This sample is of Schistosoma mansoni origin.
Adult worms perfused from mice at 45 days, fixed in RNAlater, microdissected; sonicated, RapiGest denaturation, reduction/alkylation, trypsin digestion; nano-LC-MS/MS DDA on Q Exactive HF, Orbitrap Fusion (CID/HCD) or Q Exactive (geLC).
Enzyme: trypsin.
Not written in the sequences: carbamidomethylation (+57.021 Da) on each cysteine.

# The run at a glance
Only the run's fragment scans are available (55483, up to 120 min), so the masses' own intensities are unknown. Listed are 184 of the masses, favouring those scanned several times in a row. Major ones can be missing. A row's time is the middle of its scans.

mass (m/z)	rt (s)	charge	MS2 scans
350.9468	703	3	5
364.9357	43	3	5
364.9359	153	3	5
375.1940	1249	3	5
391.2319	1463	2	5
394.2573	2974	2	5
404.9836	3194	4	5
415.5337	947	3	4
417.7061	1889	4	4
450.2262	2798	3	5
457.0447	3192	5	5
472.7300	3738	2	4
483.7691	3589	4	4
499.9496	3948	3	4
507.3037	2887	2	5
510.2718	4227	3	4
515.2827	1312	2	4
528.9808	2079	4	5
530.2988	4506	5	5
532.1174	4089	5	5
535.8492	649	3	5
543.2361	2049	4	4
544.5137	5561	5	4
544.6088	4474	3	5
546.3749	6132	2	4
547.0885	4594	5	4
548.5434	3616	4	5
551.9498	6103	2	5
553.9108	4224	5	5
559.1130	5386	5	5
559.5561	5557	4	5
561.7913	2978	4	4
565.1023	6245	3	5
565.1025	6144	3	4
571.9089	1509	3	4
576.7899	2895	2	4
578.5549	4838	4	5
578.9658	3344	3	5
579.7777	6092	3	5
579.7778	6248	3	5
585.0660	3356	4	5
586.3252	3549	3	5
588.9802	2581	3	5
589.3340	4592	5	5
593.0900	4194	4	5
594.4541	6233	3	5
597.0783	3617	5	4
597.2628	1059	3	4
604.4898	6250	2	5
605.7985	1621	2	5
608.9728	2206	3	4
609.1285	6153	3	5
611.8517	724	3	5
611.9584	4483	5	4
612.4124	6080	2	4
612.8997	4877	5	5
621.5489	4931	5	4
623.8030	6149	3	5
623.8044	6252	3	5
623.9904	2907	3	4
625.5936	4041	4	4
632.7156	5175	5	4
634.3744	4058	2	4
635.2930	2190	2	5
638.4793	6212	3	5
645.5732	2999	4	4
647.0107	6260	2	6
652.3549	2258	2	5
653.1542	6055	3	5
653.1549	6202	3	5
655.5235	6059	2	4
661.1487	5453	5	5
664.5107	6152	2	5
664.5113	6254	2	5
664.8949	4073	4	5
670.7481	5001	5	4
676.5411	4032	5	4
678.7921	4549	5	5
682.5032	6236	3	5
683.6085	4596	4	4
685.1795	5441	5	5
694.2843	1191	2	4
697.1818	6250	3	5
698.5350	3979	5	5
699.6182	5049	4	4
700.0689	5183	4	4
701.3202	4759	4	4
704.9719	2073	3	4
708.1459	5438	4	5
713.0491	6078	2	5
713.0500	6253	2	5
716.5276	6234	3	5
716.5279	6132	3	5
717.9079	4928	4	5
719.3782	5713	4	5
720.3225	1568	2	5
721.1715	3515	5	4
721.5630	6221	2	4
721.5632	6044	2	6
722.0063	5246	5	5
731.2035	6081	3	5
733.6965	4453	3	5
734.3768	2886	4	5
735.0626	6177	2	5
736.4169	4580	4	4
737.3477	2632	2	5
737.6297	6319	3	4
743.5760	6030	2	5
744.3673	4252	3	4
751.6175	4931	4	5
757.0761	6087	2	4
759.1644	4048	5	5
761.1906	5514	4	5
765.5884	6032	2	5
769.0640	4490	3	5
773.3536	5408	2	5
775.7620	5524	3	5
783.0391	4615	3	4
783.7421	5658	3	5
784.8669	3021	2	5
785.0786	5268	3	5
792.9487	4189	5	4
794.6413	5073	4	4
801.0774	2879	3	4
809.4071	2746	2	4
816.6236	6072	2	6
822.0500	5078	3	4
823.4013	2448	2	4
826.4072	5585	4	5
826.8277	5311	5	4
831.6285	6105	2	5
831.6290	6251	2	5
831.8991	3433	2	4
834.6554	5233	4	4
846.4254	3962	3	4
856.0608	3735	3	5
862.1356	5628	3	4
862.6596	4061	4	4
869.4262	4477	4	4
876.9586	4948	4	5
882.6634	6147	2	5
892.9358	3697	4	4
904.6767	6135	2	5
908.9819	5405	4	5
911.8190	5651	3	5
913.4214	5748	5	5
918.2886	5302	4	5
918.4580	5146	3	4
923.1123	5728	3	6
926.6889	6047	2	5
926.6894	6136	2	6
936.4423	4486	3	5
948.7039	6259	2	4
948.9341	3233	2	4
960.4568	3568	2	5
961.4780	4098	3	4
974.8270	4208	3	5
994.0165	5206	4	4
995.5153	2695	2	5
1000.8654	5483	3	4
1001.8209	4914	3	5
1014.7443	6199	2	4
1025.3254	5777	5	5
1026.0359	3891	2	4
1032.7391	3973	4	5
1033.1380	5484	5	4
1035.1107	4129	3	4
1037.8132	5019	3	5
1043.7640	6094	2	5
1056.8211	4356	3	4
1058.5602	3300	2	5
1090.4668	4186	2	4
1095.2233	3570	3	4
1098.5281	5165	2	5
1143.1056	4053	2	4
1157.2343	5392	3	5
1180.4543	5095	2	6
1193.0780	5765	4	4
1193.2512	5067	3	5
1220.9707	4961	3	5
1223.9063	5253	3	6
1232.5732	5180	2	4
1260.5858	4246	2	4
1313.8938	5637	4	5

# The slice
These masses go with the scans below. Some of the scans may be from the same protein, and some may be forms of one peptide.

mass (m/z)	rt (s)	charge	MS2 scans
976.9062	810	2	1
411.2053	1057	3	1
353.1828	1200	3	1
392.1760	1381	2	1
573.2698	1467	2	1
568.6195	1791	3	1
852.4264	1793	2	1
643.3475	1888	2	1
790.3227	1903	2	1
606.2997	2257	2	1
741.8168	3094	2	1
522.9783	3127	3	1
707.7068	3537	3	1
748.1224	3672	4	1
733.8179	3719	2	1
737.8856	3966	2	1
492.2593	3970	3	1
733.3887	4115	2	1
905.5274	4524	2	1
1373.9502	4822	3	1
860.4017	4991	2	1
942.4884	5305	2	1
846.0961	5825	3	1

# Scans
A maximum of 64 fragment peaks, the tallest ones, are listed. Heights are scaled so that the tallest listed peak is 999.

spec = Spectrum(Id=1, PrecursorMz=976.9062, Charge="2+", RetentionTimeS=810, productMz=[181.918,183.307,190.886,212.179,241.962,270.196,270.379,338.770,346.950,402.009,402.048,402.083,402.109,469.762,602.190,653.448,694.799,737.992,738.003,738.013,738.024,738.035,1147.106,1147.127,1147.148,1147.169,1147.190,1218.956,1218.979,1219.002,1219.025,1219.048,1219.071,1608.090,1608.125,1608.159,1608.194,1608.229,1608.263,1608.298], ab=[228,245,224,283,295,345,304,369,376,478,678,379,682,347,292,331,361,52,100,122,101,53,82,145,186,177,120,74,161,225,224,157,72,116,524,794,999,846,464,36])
Top candidate: none found

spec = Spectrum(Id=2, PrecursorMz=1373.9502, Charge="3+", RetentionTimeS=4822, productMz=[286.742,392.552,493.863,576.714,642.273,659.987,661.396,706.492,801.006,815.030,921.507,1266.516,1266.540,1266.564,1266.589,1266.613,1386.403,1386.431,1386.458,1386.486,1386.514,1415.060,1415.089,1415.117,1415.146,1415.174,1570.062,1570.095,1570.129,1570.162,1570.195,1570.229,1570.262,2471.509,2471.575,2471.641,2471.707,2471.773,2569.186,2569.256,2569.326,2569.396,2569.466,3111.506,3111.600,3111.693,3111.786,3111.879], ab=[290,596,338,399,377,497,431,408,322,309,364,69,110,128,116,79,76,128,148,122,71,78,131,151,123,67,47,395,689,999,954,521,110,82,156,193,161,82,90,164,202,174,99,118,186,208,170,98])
Top candidate: unassigned

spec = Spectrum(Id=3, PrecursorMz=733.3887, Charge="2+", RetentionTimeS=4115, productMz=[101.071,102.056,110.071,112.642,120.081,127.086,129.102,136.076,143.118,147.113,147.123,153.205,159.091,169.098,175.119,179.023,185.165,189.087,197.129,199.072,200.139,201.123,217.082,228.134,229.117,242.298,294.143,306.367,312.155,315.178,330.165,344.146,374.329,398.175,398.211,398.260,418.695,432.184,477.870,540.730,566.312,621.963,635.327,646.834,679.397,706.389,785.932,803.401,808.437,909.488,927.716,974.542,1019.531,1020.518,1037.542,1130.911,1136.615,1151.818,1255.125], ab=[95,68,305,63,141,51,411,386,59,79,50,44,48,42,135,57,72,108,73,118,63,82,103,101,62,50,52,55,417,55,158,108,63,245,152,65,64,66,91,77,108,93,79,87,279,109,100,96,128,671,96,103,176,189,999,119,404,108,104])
Top candidate: ESLVQTELFLMR, probability 99%
Source protein: Putative cyclin (G4V5I6)
Marked peaks:
1037.542: y8
909.488: y7
312.155: b3-H2O
1136.615: y9
679.397: y5
1020.518: y8-NH3
1019.531: y8-H2O
330.165: b3
120.081: imm. F
175.119: y1
808.437: y6
199.072: b2-H2O
189.087: a2
566.312: y4
217.082: b2
228.134: internal-VQ
101.071: imm. Q
201.123: internal-SL
102.056: a1
200.139: internal-VQ-CO

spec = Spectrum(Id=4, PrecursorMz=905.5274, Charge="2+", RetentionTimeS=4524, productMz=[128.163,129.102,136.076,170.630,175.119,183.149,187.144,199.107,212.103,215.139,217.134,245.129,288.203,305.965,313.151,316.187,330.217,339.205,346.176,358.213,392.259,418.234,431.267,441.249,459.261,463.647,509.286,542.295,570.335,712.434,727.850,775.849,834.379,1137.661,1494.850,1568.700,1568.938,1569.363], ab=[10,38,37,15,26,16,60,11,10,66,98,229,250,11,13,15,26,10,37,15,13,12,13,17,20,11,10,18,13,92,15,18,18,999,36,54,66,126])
Top candidate: TITPFIPNTIPVIDIR, probability 90%
Source protein: ethanolamine kinase (A0A3Q0KCM7)
Marked peaks:
1137.661: y10
288.203: y2
245.129: internal-PF
217.134: internal-PF-CO
712.434: y6
215.139: b2
187.144: a2
346.176: internal-TPF
175.119: y1
459.261: internal-ITPF
542.295: b5-H2O
358.213: internal-PFI
316.187: b3
313.151: internal-PNT
199.107: internal-TP
212.103: internal-PN

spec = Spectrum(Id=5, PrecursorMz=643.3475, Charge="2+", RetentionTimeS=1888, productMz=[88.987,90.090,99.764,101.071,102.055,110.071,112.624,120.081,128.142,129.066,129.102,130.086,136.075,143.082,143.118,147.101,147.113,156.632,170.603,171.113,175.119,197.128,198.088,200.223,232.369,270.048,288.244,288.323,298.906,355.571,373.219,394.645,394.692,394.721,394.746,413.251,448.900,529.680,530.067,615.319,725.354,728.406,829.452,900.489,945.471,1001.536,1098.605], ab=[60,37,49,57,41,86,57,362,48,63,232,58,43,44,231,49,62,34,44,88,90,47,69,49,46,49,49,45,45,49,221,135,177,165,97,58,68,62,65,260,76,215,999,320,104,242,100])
Top candidate: GLNTATLNQPTR, probability 99%
Source protein: Katanin p60 ATPase-containing subunit A1 (KATNA1, G4VB10)
Marked peaks:
829.452: y7
900.489: y8
615.319: y5
1001.536: y9
143.118: a2
373.219: y3
728.406: y6
175.119: y1
171.113: b2
101.071: imm. Q

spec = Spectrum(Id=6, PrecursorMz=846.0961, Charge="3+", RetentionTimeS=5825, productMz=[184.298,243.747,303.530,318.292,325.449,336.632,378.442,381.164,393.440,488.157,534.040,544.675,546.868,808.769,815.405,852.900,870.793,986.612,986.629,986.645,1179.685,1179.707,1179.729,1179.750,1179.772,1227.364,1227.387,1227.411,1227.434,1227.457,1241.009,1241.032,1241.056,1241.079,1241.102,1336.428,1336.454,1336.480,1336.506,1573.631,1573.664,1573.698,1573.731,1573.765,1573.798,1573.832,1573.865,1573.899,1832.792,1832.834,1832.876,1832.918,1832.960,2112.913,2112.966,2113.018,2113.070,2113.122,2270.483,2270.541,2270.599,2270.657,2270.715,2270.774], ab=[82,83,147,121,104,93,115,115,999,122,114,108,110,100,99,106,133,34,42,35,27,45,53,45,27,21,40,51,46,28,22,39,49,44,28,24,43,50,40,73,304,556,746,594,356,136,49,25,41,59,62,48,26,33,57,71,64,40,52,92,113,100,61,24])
Top candidate: no peptide assigned

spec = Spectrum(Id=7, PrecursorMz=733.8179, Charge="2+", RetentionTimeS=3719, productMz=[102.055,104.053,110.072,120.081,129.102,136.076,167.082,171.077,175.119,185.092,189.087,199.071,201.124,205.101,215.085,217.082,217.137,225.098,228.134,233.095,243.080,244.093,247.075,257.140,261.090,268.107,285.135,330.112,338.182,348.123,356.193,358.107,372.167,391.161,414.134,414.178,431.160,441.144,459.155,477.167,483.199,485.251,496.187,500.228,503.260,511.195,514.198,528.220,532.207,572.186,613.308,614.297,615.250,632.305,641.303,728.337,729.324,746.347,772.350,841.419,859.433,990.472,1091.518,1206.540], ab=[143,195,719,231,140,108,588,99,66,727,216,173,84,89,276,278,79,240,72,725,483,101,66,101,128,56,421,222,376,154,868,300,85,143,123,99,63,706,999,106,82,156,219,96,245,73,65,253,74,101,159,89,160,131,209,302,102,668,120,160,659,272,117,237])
Top candidate: EMDTMINEFHSI, probability 99%
Source protein: Tropomyosin-1 (A0A5K4FBW8)
Marked peaks:
459.155: b4-H2O
356.193: y3
233.095: a2
110.072: imm. H
746.347: y6
859.433: y7
243.080: b2-H2O
285.135: internal-FH
338.182: y3-H2O
728.337: y6-H2O
358.107: b3-H2O
217.082: internal-DT
990.472: y8
528.220: internal-NEFH
503.260: y4
225.098: internal-HS
1206.540: y10
120.081: imm. F
189.087: internal-DT-CO
104.053: imm. M
199.071: internal-DT-H2O
841.419: y7-H2O
485.251: y4-H2O
348.123: a3
102.055: a1
391.161: internal-NEF
632.305: y5
261.090: b2
1091.518: y9
477.167: b4
729.324: y6-NH3
244.093: internal-NE
257.140: internal-FH-CO
414.178: internal-EFH
614.297: y5-H2O
372.167: internal-FHS
201.124: y2-H2O
228.134: internal-IN
247.075: internal-MD

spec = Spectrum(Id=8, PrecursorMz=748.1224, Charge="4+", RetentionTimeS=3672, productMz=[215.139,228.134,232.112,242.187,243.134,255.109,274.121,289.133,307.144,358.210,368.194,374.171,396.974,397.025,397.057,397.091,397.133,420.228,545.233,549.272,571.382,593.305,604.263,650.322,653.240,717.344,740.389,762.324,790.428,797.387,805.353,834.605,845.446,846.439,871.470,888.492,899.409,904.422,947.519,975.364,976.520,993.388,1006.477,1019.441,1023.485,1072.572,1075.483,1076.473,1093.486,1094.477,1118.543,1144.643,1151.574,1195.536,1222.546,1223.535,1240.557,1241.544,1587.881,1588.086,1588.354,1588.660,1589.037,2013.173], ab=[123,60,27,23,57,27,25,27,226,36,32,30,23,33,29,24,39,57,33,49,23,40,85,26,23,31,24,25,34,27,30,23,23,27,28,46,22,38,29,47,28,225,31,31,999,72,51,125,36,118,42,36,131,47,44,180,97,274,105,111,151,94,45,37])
Top candidate: unassigned

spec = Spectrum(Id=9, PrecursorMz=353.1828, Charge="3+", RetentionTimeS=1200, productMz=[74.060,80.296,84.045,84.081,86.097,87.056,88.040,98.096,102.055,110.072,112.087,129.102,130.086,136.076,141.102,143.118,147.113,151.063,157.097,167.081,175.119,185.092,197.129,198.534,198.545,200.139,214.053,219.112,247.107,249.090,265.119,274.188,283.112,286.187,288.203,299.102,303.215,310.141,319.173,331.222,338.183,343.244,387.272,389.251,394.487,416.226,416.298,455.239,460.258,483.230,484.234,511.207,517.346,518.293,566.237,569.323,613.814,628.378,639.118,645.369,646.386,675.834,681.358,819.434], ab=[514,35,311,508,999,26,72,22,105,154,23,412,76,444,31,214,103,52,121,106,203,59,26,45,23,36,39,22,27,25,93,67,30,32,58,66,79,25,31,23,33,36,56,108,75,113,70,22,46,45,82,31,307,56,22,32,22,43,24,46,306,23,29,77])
Top candidate: TM(+15.99)YETLRK, probability 99%
Source protein: Tropomyosin-1 (A0A5K4FBW8)
Marked peaks:
86.097: imm. L/I
74.060: y1²⁺
84.081: imm. K-NH3
136.076: imm. Y
129.102: y1-H2O
84.045: imm. E-H2O
517.346: y4
646.386: y5
102.055: imm. E
147.113: y1
303.215: y2
130.086: y1-NH3
416.298: y3
185.092: b2-CH4SO
628.378: y5-H2O
200.139: y3-NH3²⁺
286.187: y2-NH3
249.090: b2
112.087: imm. R-NH3

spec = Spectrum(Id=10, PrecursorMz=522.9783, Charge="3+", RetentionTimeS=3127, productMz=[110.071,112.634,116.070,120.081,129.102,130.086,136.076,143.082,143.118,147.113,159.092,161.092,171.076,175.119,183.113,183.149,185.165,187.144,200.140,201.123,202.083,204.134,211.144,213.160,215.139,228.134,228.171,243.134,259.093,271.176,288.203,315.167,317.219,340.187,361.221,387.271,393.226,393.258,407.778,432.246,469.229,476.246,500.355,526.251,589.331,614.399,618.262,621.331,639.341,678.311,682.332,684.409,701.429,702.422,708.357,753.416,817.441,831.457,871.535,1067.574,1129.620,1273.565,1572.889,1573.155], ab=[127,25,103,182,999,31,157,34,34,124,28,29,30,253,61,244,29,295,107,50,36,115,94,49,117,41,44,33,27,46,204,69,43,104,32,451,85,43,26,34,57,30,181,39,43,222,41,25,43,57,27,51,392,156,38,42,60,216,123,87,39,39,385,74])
Top candidate: VKPLEEGLSNIVIR, probability 98%
Source protein: ethanolamine kinase (A0A3Q0KCM7)
Marked peaks:
387.271: y3
701.429: y6
175.119: y1
614.399: y5
288.203: y2
500.355: y4
871.535: y8
340.187: b6-NH3²⁺
211.144: b2-NH3
1067.574: b10
315.167: internal-LSN
469.229: internal-PLEE
684.409: y6-NH3
271.176: y2-NH3
228.171: b2
753.416: b7
1129.620: y10
526.251: internal-PLEEG

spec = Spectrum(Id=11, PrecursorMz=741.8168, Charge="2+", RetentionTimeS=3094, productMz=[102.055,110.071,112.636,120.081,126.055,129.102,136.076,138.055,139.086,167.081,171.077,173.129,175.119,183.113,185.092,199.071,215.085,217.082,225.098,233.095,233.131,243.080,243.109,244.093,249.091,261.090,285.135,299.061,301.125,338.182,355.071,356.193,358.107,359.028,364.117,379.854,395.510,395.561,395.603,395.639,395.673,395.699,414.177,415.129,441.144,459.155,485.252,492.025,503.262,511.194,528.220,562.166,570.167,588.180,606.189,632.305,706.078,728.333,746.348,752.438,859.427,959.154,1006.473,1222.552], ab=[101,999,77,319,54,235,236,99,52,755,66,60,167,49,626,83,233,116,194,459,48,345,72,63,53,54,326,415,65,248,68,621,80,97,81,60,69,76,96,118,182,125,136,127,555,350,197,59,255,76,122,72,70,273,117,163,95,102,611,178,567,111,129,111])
Compared with scan 7, the neutral mass is about 16.00 Da heavier. Recurring here: scan 7's b2, y3, y4, y5, y6 and y7. Moved by the same mass: that scan's y8 to 1006.473, y10 to 1222.552.
Top candidate: EMDTM(+15.99)INEFHSI, probability 99%
Source protein: Tropomyosin-1 (A0A5K4FBW8)
Marked peaks:
110.071: imm. H
356.193: y3
746.348: y6
859.427: y7
233.095: a2
459.155: b4-H2O
243.080: b2-H2O
285.135: internal-FH
120.081: imm. F
503.262: y4
338.182: y3-H2O
485.252: y4-H2O
225.098: internal-HS
632.305: y5
414.177: internal-EFH
1006.473: y8
528.220: internal-NEFH
606.189: b5-H2O
217.082: internal-DT
1222.552: y10
728.333: y6-H2O
102.055: a1
199.071: internal-DT-H2O
364.117: internal-DTM(+15.99)
358.107: b3-H2O
244.093: internal-NE
261.090: b2
249.091: internal-TM(+15.99)

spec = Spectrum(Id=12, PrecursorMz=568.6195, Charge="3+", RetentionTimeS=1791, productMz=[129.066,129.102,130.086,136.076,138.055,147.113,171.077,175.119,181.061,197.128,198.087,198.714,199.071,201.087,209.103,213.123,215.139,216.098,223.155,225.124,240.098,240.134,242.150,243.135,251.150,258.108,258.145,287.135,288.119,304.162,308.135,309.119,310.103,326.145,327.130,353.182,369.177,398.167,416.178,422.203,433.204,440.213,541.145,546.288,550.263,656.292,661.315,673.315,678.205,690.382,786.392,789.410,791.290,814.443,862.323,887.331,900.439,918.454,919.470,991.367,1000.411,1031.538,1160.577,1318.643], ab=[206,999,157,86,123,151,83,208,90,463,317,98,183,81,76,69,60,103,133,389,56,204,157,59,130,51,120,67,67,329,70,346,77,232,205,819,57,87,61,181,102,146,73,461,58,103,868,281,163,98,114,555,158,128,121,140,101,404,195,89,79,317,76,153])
Top candidate: KEQSAEIEKDLEER, probability 99%
Source protein: Tropomyosin-1 (A0A5K4FBW8)
Marked peaks:
661.315: y5
789.410: y6
546.288: y4
918.454: y7
304.162: y2
1031.538: y8
673.315: b6
175.119: y1
240.134: b2-H2O
1318.643: y11
258.145: b2
786.392: b7
656.292: b6-NH3
433.204: y3
900.439: y7-H2O
1160.577: y9
287.135: y2-NH3
288.119: internal-SAE
416.178: y3-NH3
369.177: b3-NH3

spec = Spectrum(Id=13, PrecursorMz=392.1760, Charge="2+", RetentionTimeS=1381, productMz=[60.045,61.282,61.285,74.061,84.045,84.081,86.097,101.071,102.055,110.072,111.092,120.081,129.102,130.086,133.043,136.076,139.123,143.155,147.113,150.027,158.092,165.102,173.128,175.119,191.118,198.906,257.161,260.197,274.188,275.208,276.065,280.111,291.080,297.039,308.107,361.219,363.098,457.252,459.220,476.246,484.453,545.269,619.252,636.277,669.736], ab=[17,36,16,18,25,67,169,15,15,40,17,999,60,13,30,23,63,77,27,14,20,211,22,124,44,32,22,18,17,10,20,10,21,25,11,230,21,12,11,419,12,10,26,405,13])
Top candidate: not identified

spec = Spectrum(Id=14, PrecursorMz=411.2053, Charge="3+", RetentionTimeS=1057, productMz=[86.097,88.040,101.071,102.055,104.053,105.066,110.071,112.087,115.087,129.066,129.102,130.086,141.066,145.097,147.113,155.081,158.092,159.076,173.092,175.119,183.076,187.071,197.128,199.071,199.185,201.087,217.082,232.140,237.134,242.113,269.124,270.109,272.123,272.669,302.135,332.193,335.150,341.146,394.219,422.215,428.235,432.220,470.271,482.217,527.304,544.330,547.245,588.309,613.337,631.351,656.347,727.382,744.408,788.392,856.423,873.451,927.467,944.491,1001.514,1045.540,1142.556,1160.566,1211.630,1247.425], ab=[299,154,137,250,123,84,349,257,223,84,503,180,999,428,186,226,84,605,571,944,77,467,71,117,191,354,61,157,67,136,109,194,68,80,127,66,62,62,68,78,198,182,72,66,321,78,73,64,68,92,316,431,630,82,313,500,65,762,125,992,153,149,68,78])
Top candidate: ADTAEAEVNRR, probability 99%
Source protein: Tropomyosin-1 (A0A5K4FBW8)
Marked peaks:
1045.540: y9
175.119: y1
944.491: y8
744.408: y6
159.076: a2
173.092: internal-TA
873.451: y7
187.071: b2
727.382: y6-NH3
145.097: internal-TA-CO
201.087: internal-AE
527.304: y4-NH3
656.347: y5-NH3
856.423: y7-NH3
112.087: imm. R-NH3
102.055: imm. E
155.081: internal-TA-H2O
428.235: y3-NH3
270.109: b3-H2O
88.040: imm. D
1142.556: y10-H2O
1160.566: y10
302.135: internal-TAE
199.071: internal-DT-H2O
158.092: y1-NH3
272.669: y4²⁺
544.330: y4
183.076: internal-AE-H2O
272.123: internal-AEA
927.467: y8-NH3
341.146: b4-H2O
217.082: internal-DT

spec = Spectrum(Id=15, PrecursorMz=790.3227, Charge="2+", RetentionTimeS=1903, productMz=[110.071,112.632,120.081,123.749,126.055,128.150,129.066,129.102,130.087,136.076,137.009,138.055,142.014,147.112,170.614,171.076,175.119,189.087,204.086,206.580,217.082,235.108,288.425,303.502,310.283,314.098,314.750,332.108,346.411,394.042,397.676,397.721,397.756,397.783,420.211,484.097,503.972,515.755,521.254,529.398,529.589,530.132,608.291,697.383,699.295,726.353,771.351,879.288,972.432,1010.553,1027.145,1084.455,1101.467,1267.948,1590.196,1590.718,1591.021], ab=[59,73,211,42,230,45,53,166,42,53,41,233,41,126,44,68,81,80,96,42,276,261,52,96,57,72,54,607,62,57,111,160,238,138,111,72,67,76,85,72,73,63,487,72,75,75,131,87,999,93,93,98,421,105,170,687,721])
Top candidate: TDDFESNYSTGSEK, probability 99%
Source protein: Phosphatidylinositol-binding clathrin assembly protein, putative (A0A3Q0KQ36)
Marked peaks:
972.432: y9
332.108: b3
608.291: y6
1101.467: y10
217.082: b2
120.081: imm. F
129.102: y1-H2O
771.351: y7
147.112: y1
420.211: y4
1084.455: y10-NH3
521.254: y5
189.087: a2
314.098: b3-H2O
136.076: imm. Y
130.087: y1-NH3

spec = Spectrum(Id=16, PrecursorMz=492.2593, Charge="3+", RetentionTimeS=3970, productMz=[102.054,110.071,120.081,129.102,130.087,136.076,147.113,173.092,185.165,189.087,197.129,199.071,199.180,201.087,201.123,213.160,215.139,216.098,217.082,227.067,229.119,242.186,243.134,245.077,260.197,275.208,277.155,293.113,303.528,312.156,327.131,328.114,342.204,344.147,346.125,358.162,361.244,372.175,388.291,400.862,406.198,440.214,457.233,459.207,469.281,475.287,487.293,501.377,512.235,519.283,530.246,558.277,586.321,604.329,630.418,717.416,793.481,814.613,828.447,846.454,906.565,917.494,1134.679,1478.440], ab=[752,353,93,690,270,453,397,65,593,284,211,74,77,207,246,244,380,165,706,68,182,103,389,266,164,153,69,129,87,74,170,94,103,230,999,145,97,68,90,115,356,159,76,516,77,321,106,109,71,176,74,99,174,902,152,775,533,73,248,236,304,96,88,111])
Top candidate: SEELVAELENTLK, probability 99%
Source protein: Tropomyosin-1 (A0A5K4FBW8)
Marked peaks:
346.125: b3
604.329: y5
717.416: y6
102.054: imm. E
217.082: b2
129.102: y1-H2O
459.207: b4
147.113: y1
243.134: internal-EL
215.139: internal-TL
475.287: y4
189.087: a2
130.087: y1-NH3
828.447: y7-H2O
846.454: y7
197.129: internal-TL-H2O
201.087: internal-AE
586.321: y5-H2O
216.098: internal-NT
260.197: y2
242.186: y2-H2O
558.277: b5
361.244: y3
917.494: y8
328.114: b3-H2O
199.071: b2-H2O
372.175: internal-EEL
173.092: internal-AE-CO
Further peaks fit a co-eluting peptide: IVEDILYEIIKK (3+, m/z 492.63): b2 213.160, y2 275.208, b3 342.204, y3 388.291, b4 457.233, y4 501.377, y5 630.418, y6 793.481, y7 906.565, y9 1134.679

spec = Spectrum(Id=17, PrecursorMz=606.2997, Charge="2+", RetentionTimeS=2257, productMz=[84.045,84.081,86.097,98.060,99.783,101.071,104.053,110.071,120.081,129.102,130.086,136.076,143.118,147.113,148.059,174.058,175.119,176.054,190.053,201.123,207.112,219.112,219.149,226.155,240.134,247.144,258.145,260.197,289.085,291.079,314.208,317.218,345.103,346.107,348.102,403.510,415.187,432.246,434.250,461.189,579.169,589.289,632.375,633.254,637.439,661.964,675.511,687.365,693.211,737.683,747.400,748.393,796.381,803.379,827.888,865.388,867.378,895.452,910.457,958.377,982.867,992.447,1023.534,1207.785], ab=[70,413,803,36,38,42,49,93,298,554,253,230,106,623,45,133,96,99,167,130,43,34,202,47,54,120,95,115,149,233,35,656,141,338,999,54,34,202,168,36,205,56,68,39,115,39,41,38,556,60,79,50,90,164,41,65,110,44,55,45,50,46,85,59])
Top candidate: unidentified

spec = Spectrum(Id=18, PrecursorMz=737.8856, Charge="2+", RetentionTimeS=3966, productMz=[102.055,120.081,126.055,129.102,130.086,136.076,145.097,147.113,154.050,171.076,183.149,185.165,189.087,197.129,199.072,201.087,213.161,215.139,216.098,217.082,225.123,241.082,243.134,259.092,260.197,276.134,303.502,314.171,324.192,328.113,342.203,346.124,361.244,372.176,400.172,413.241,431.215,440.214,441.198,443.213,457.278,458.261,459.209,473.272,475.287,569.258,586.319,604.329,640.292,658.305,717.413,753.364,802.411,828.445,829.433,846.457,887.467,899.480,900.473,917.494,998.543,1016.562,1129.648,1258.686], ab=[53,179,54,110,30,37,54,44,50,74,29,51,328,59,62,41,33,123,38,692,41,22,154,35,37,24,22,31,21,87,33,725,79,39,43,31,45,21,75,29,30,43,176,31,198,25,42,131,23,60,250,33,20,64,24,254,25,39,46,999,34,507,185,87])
Same neutral mass as scan 16, at another charge and at about the same time. The peaks in common include scan 16's y1, y2, y3, y4, y5, y6, y7 and y8.
Top candidate: SEELVAELENTLK, probability 99%
Source protein: Tropomyosin-1 (A0A5K4FBW8)
Marked peaks:
917.494: y8
346.124: b3
217.082: b2
1016.562: y9
189.087: a2
846.457: y7
717.413: y6
475.287: y4
1129.648: y10
459.209: b4
243.134: internal-EL
604.329: y5
215.139: internal-TL
129.102: y1-H2O
328.113: b3-H2O
1258.686: y11
361.244: y3
441.198: b4-H2O
828.445: y7-H2O
199.072: b2-H2O
197.129: internal-TL-H2O
102.055: imm. E
185.165: internal-LV-CO
900.473: y8-NH3
431.215: a4
147.113: y1
458.261: y4-NH3
586.319: y5-H2O
201.087: internal-AE
225.123: internal-EL-H2O
372.176: internal-EEL
899.480: y8-H2O
216.098: internal-NT
260.197: y2
259.092: internal-EE
998.543: y9-H2O
213.161: internal-LV
342.203: internal-ELV
314.171: internal-AEL
413.241: internal-ELVA
457.278: y4-H2O
130.086: y1-NH3
443.213: internal-AELE
829.433: y7-NH3
241.082: internal-EE-H2O
324.192: internal-ELV-H2O

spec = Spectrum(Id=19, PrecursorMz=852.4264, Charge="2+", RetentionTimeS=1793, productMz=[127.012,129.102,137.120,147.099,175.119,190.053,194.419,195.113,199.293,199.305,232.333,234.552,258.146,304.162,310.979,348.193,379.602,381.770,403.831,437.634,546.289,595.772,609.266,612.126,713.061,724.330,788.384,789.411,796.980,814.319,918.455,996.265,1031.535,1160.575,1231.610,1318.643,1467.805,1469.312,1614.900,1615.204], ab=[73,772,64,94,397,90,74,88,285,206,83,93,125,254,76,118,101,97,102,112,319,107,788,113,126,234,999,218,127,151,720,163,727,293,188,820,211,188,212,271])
The same neutral mass as scan 12, at another charge and at about the same time. The peaks in common include that scan's y1, y2, y4, y6, y7, y8, y9 and y11.
Top candidate: KEQSAEIEKDLEER, probability 99%
Source protein: Tropomyosin-1 (A0A5K4FBW8)
Marked peaks:
788.384: y13²⁺
1318.643: y11
1031.535: y8
918.455: y7
175.119: y1
546.289: y4
1160.575: y9
304.162: y2
789.411: y6
1231.610: y10
258.146: b2

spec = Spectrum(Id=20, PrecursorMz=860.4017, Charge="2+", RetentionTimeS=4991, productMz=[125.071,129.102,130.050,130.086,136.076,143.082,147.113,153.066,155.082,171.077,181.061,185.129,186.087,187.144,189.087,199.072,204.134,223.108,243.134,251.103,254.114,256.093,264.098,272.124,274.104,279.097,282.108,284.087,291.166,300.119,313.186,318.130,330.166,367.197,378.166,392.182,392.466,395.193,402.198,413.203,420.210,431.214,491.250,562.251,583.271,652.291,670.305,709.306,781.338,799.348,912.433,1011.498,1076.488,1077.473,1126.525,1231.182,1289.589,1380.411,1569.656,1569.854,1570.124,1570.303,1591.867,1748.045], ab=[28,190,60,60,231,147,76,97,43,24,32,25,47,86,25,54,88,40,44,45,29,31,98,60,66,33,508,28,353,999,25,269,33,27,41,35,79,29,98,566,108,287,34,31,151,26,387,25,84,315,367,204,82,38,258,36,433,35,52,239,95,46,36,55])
Top candidate: (+42.01)-SSTLYDVLESYESGK, probability 99%
Source protein: Heme-binding protein 2 (G4VKU2)
Marked peaks:
300.119: b3-H2O
413.203: b4-H2O
1289.589: y11
670.305: y6
912.433: y8
291.166: y3
799.348: y7
431.214: b4
318.130: b3
1126.525: y10
136.076: imm. Y
1011.498: y9
129.102: y1-H2O
583.271: y5
420.210: y4
402.198: y4-H2O
204.134: y2
781.338: y7-H2O
147.113: y1
274.104: internal-ESG
130.050: b1
130.086: y1-NH3
199.072: b2-H2O
251.103: internal-SY
243.134: internal-LE
378.166: internal-YDV
223.108: internal-SY-CO
392.182: internal-LYD
491.250: internal-LYDV
279.097: internal-YD
330.166: internal-LES
256.093: internal-ESG-H2O
652.291: y6-H2O
709.306: b6
189.087: a2

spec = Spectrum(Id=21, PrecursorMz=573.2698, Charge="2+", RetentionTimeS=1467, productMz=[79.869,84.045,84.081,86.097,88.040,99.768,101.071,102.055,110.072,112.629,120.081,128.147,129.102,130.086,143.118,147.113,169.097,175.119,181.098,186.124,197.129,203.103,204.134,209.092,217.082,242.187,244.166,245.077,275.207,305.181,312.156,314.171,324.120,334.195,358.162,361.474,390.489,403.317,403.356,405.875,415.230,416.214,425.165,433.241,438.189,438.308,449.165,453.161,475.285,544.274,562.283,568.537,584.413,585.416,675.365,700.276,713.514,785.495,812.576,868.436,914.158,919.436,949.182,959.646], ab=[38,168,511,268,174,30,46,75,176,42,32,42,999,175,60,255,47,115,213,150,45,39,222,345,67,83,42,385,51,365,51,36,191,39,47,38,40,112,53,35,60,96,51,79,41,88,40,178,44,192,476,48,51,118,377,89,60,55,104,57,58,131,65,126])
Top candidate: EPDELEQTGK, probability 99%
Source protein: Rhodanese domain-containing protein (G4VPN9)
Marked peaks:
129.102: y1-H2O
84.081: imm. K-NH3
562.283: y5
245.077: internal-DE
675.365: y6
305.181: y3
209.092: b2-H2O
86.097: imm. L/I
147.113: y1
204.134: y2
544.274: y5-H2O
324.120: b3-H2O
453.161: b4-H2O
130.086: y1-NH3
88.040: imm. D
84.045: imm. E-H2O
186.124: y2-H2O
919.436: y8
416.214: y4-NH3
433.241: y4
102.055: a1
217.082: internal-DE-CO
415.230: y4-H2O
358.162: internal-DEL
101.071: imm. Q

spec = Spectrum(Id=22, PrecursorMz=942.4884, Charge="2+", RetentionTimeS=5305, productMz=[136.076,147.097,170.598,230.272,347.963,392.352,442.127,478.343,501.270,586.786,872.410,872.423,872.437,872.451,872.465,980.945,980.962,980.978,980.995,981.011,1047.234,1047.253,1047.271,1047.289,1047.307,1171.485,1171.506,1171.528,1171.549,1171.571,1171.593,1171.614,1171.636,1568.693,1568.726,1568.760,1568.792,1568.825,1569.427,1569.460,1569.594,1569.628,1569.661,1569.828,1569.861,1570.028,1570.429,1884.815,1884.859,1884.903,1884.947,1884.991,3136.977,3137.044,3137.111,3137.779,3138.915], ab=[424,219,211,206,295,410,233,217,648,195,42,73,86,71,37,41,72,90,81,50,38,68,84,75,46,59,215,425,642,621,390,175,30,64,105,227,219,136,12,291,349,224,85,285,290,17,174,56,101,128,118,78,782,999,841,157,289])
Top candidate: (-17.03)-QLYLLVPSDCPVIMPR, probability 60% or another sequence or form, probability 40%
Source protein: BHLH domain-containing protein (A0A5K4FGA9), if the peptide is right
Marked peaks:
501.270: b4
1171.549: y10
136.076: imm. Y
872.451: y7

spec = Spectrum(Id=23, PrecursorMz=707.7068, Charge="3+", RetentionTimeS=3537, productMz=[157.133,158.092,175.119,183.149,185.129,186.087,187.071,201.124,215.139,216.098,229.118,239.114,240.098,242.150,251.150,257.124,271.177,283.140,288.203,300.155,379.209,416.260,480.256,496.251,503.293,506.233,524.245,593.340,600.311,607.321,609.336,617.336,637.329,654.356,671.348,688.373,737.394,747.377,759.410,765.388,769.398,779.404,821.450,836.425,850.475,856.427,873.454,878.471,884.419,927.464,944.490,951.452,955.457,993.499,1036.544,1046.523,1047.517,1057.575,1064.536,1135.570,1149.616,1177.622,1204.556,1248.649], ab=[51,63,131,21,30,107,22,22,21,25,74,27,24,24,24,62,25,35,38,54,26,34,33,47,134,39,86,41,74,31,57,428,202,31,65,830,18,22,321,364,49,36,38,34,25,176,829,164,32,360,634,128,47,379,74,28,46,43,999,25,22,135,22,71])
Top candidate: GDITHLQIDAIANAANSQLR, probability 99%
Source protein: Macro domain-containing protein (G4V946)
Marked peaks:
1064.536: b10
688.373: y6
873.454: y8
944.490: y9
617.336: y5
993.499: b9
765.388: b7
927.464: y9-NH3
759.410: y7
637.329: b6
856.427: y8-NH3
878.471: b8
1177.622: b11
503.293: y4
175.119: y1
186.087: internal-AN
524.245: b5
1036.544: a10
229.118: internal-DI
600.311: y5-NH3
1248.649: b12
671.348: y6-NH3
158.092: y1-NH3
257.124: internal-ANA
609.336: a6
300.155: internal-IDA
157.133: internal-AI-CO
496.251: a5
1047.517: b10-NH3
1057.575: y10
506.233: b5-H2O
288.203: y2
416.260: y3
480.256: internal-THLQ
185.129: internal-AI
1046.523: b10-H2O
239.114: internal-TH
379.209: internal-HLQ
850.475: a8
216.098: internal-SQ
271.177: y2-NH3
242.150: internal-LQ
251.150: internal-HL
187.071: internal-DA
201.124: internal-DI-CO
747.377: b7-H2O
215.139: internal-IT
737.394: a7

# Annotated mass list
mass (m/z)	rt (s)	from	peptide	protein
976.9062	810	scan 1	not assigned	-
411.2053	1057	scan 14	ADTAEAEVNRR	Tropomyosin-1 (A0A5K4FBW8)
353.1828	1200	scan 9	TM(+15.99)YETLRK	Tropomyosin-1 (A0A5K4FBW8)
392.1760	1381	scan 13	not assigned	-
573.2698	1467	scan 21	EPDELEQTGK	Rhodanese domain-containing protein (G4VPN9)
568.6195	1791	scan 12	KEQSAEIEKDLEER	Tropomyosin-1 (A0A5K4FBW8)
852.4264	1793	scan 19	KEQSAEIEKDLEER	Tropomyosin-1 (A0A5K4FBW8)
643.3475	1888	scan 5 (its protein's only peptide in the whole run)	GLNTATLNQPTR	KATNA1 (rests on one peptide)
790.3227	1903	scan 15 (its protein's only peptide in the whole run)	TDDFESNYSTGSEK	Phosphatidylinositol-binding clathrin assembly protein, putative (A0A3Q0KQ36) (rests on one peptide)
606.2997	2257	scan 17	not assigned	-
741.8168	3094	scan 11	EMDTM(+15.99)INEFHSI	Tropomyosin-1 (A0A5K4FBW8)
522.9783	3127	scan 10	VKPLEEGLSNIVIR	ethanolamine kinase (A0A3Q0KCM7)
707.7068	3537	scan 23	GDITHLQIDAIANAANSQLR	Macro domain-containing protein (G4V946)
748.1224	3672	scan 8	not assigned	-
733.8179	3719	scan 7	EMDTMINEFHSI	Tropomyosin-1 (A0A5K4FBW8)
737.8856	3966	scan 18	SEELVAELENTLK	Tropomyosin-1 (A0A5K4FBW8)
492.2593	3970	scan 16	SEELVAELENTLK	Tropomyosin-1 (A0A5K4FBW8)
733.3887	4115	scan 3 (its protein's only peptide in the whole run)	ESLVQTELFLMR	Putative cyclin (G4V5I6) (rests on one peptide)
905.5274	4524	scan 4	TITPFIPNTIPVIDIR	ethanolamine kinase (A0A3Q0KCM7)
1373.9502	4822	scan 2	not assigned	-
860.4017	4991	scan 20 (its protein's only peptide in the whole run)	(+42.01)-SSTLYDVLESYESGK	Heme-binding protein 2 (G4VKU2) (rests on one peptide)
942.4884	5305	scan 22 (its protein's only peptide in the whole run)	(-17.03)-QLYLLVPSDCPVIMPR (uncertain)	BHLH domain-containing protein (A0A5K4FGA9), if the peptide is right (rests on one peptide)
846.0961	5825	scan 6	not assigned	-

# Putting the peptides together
- Scans 4 and 10: 2 peptides of ethanolamine kinase (A0A3Q0KCM7). These scans cover residues 2-17 and 45-58 of its 408 residues.
- Scans 7, 9, 11, 12, 14, 16, 18 and 19: 5 peptides of Tropomyosin-1 (A0A5K4FBW8). These scans cover residues 150-162, 175-188, 203-213 and 229-248 of its 248 residues.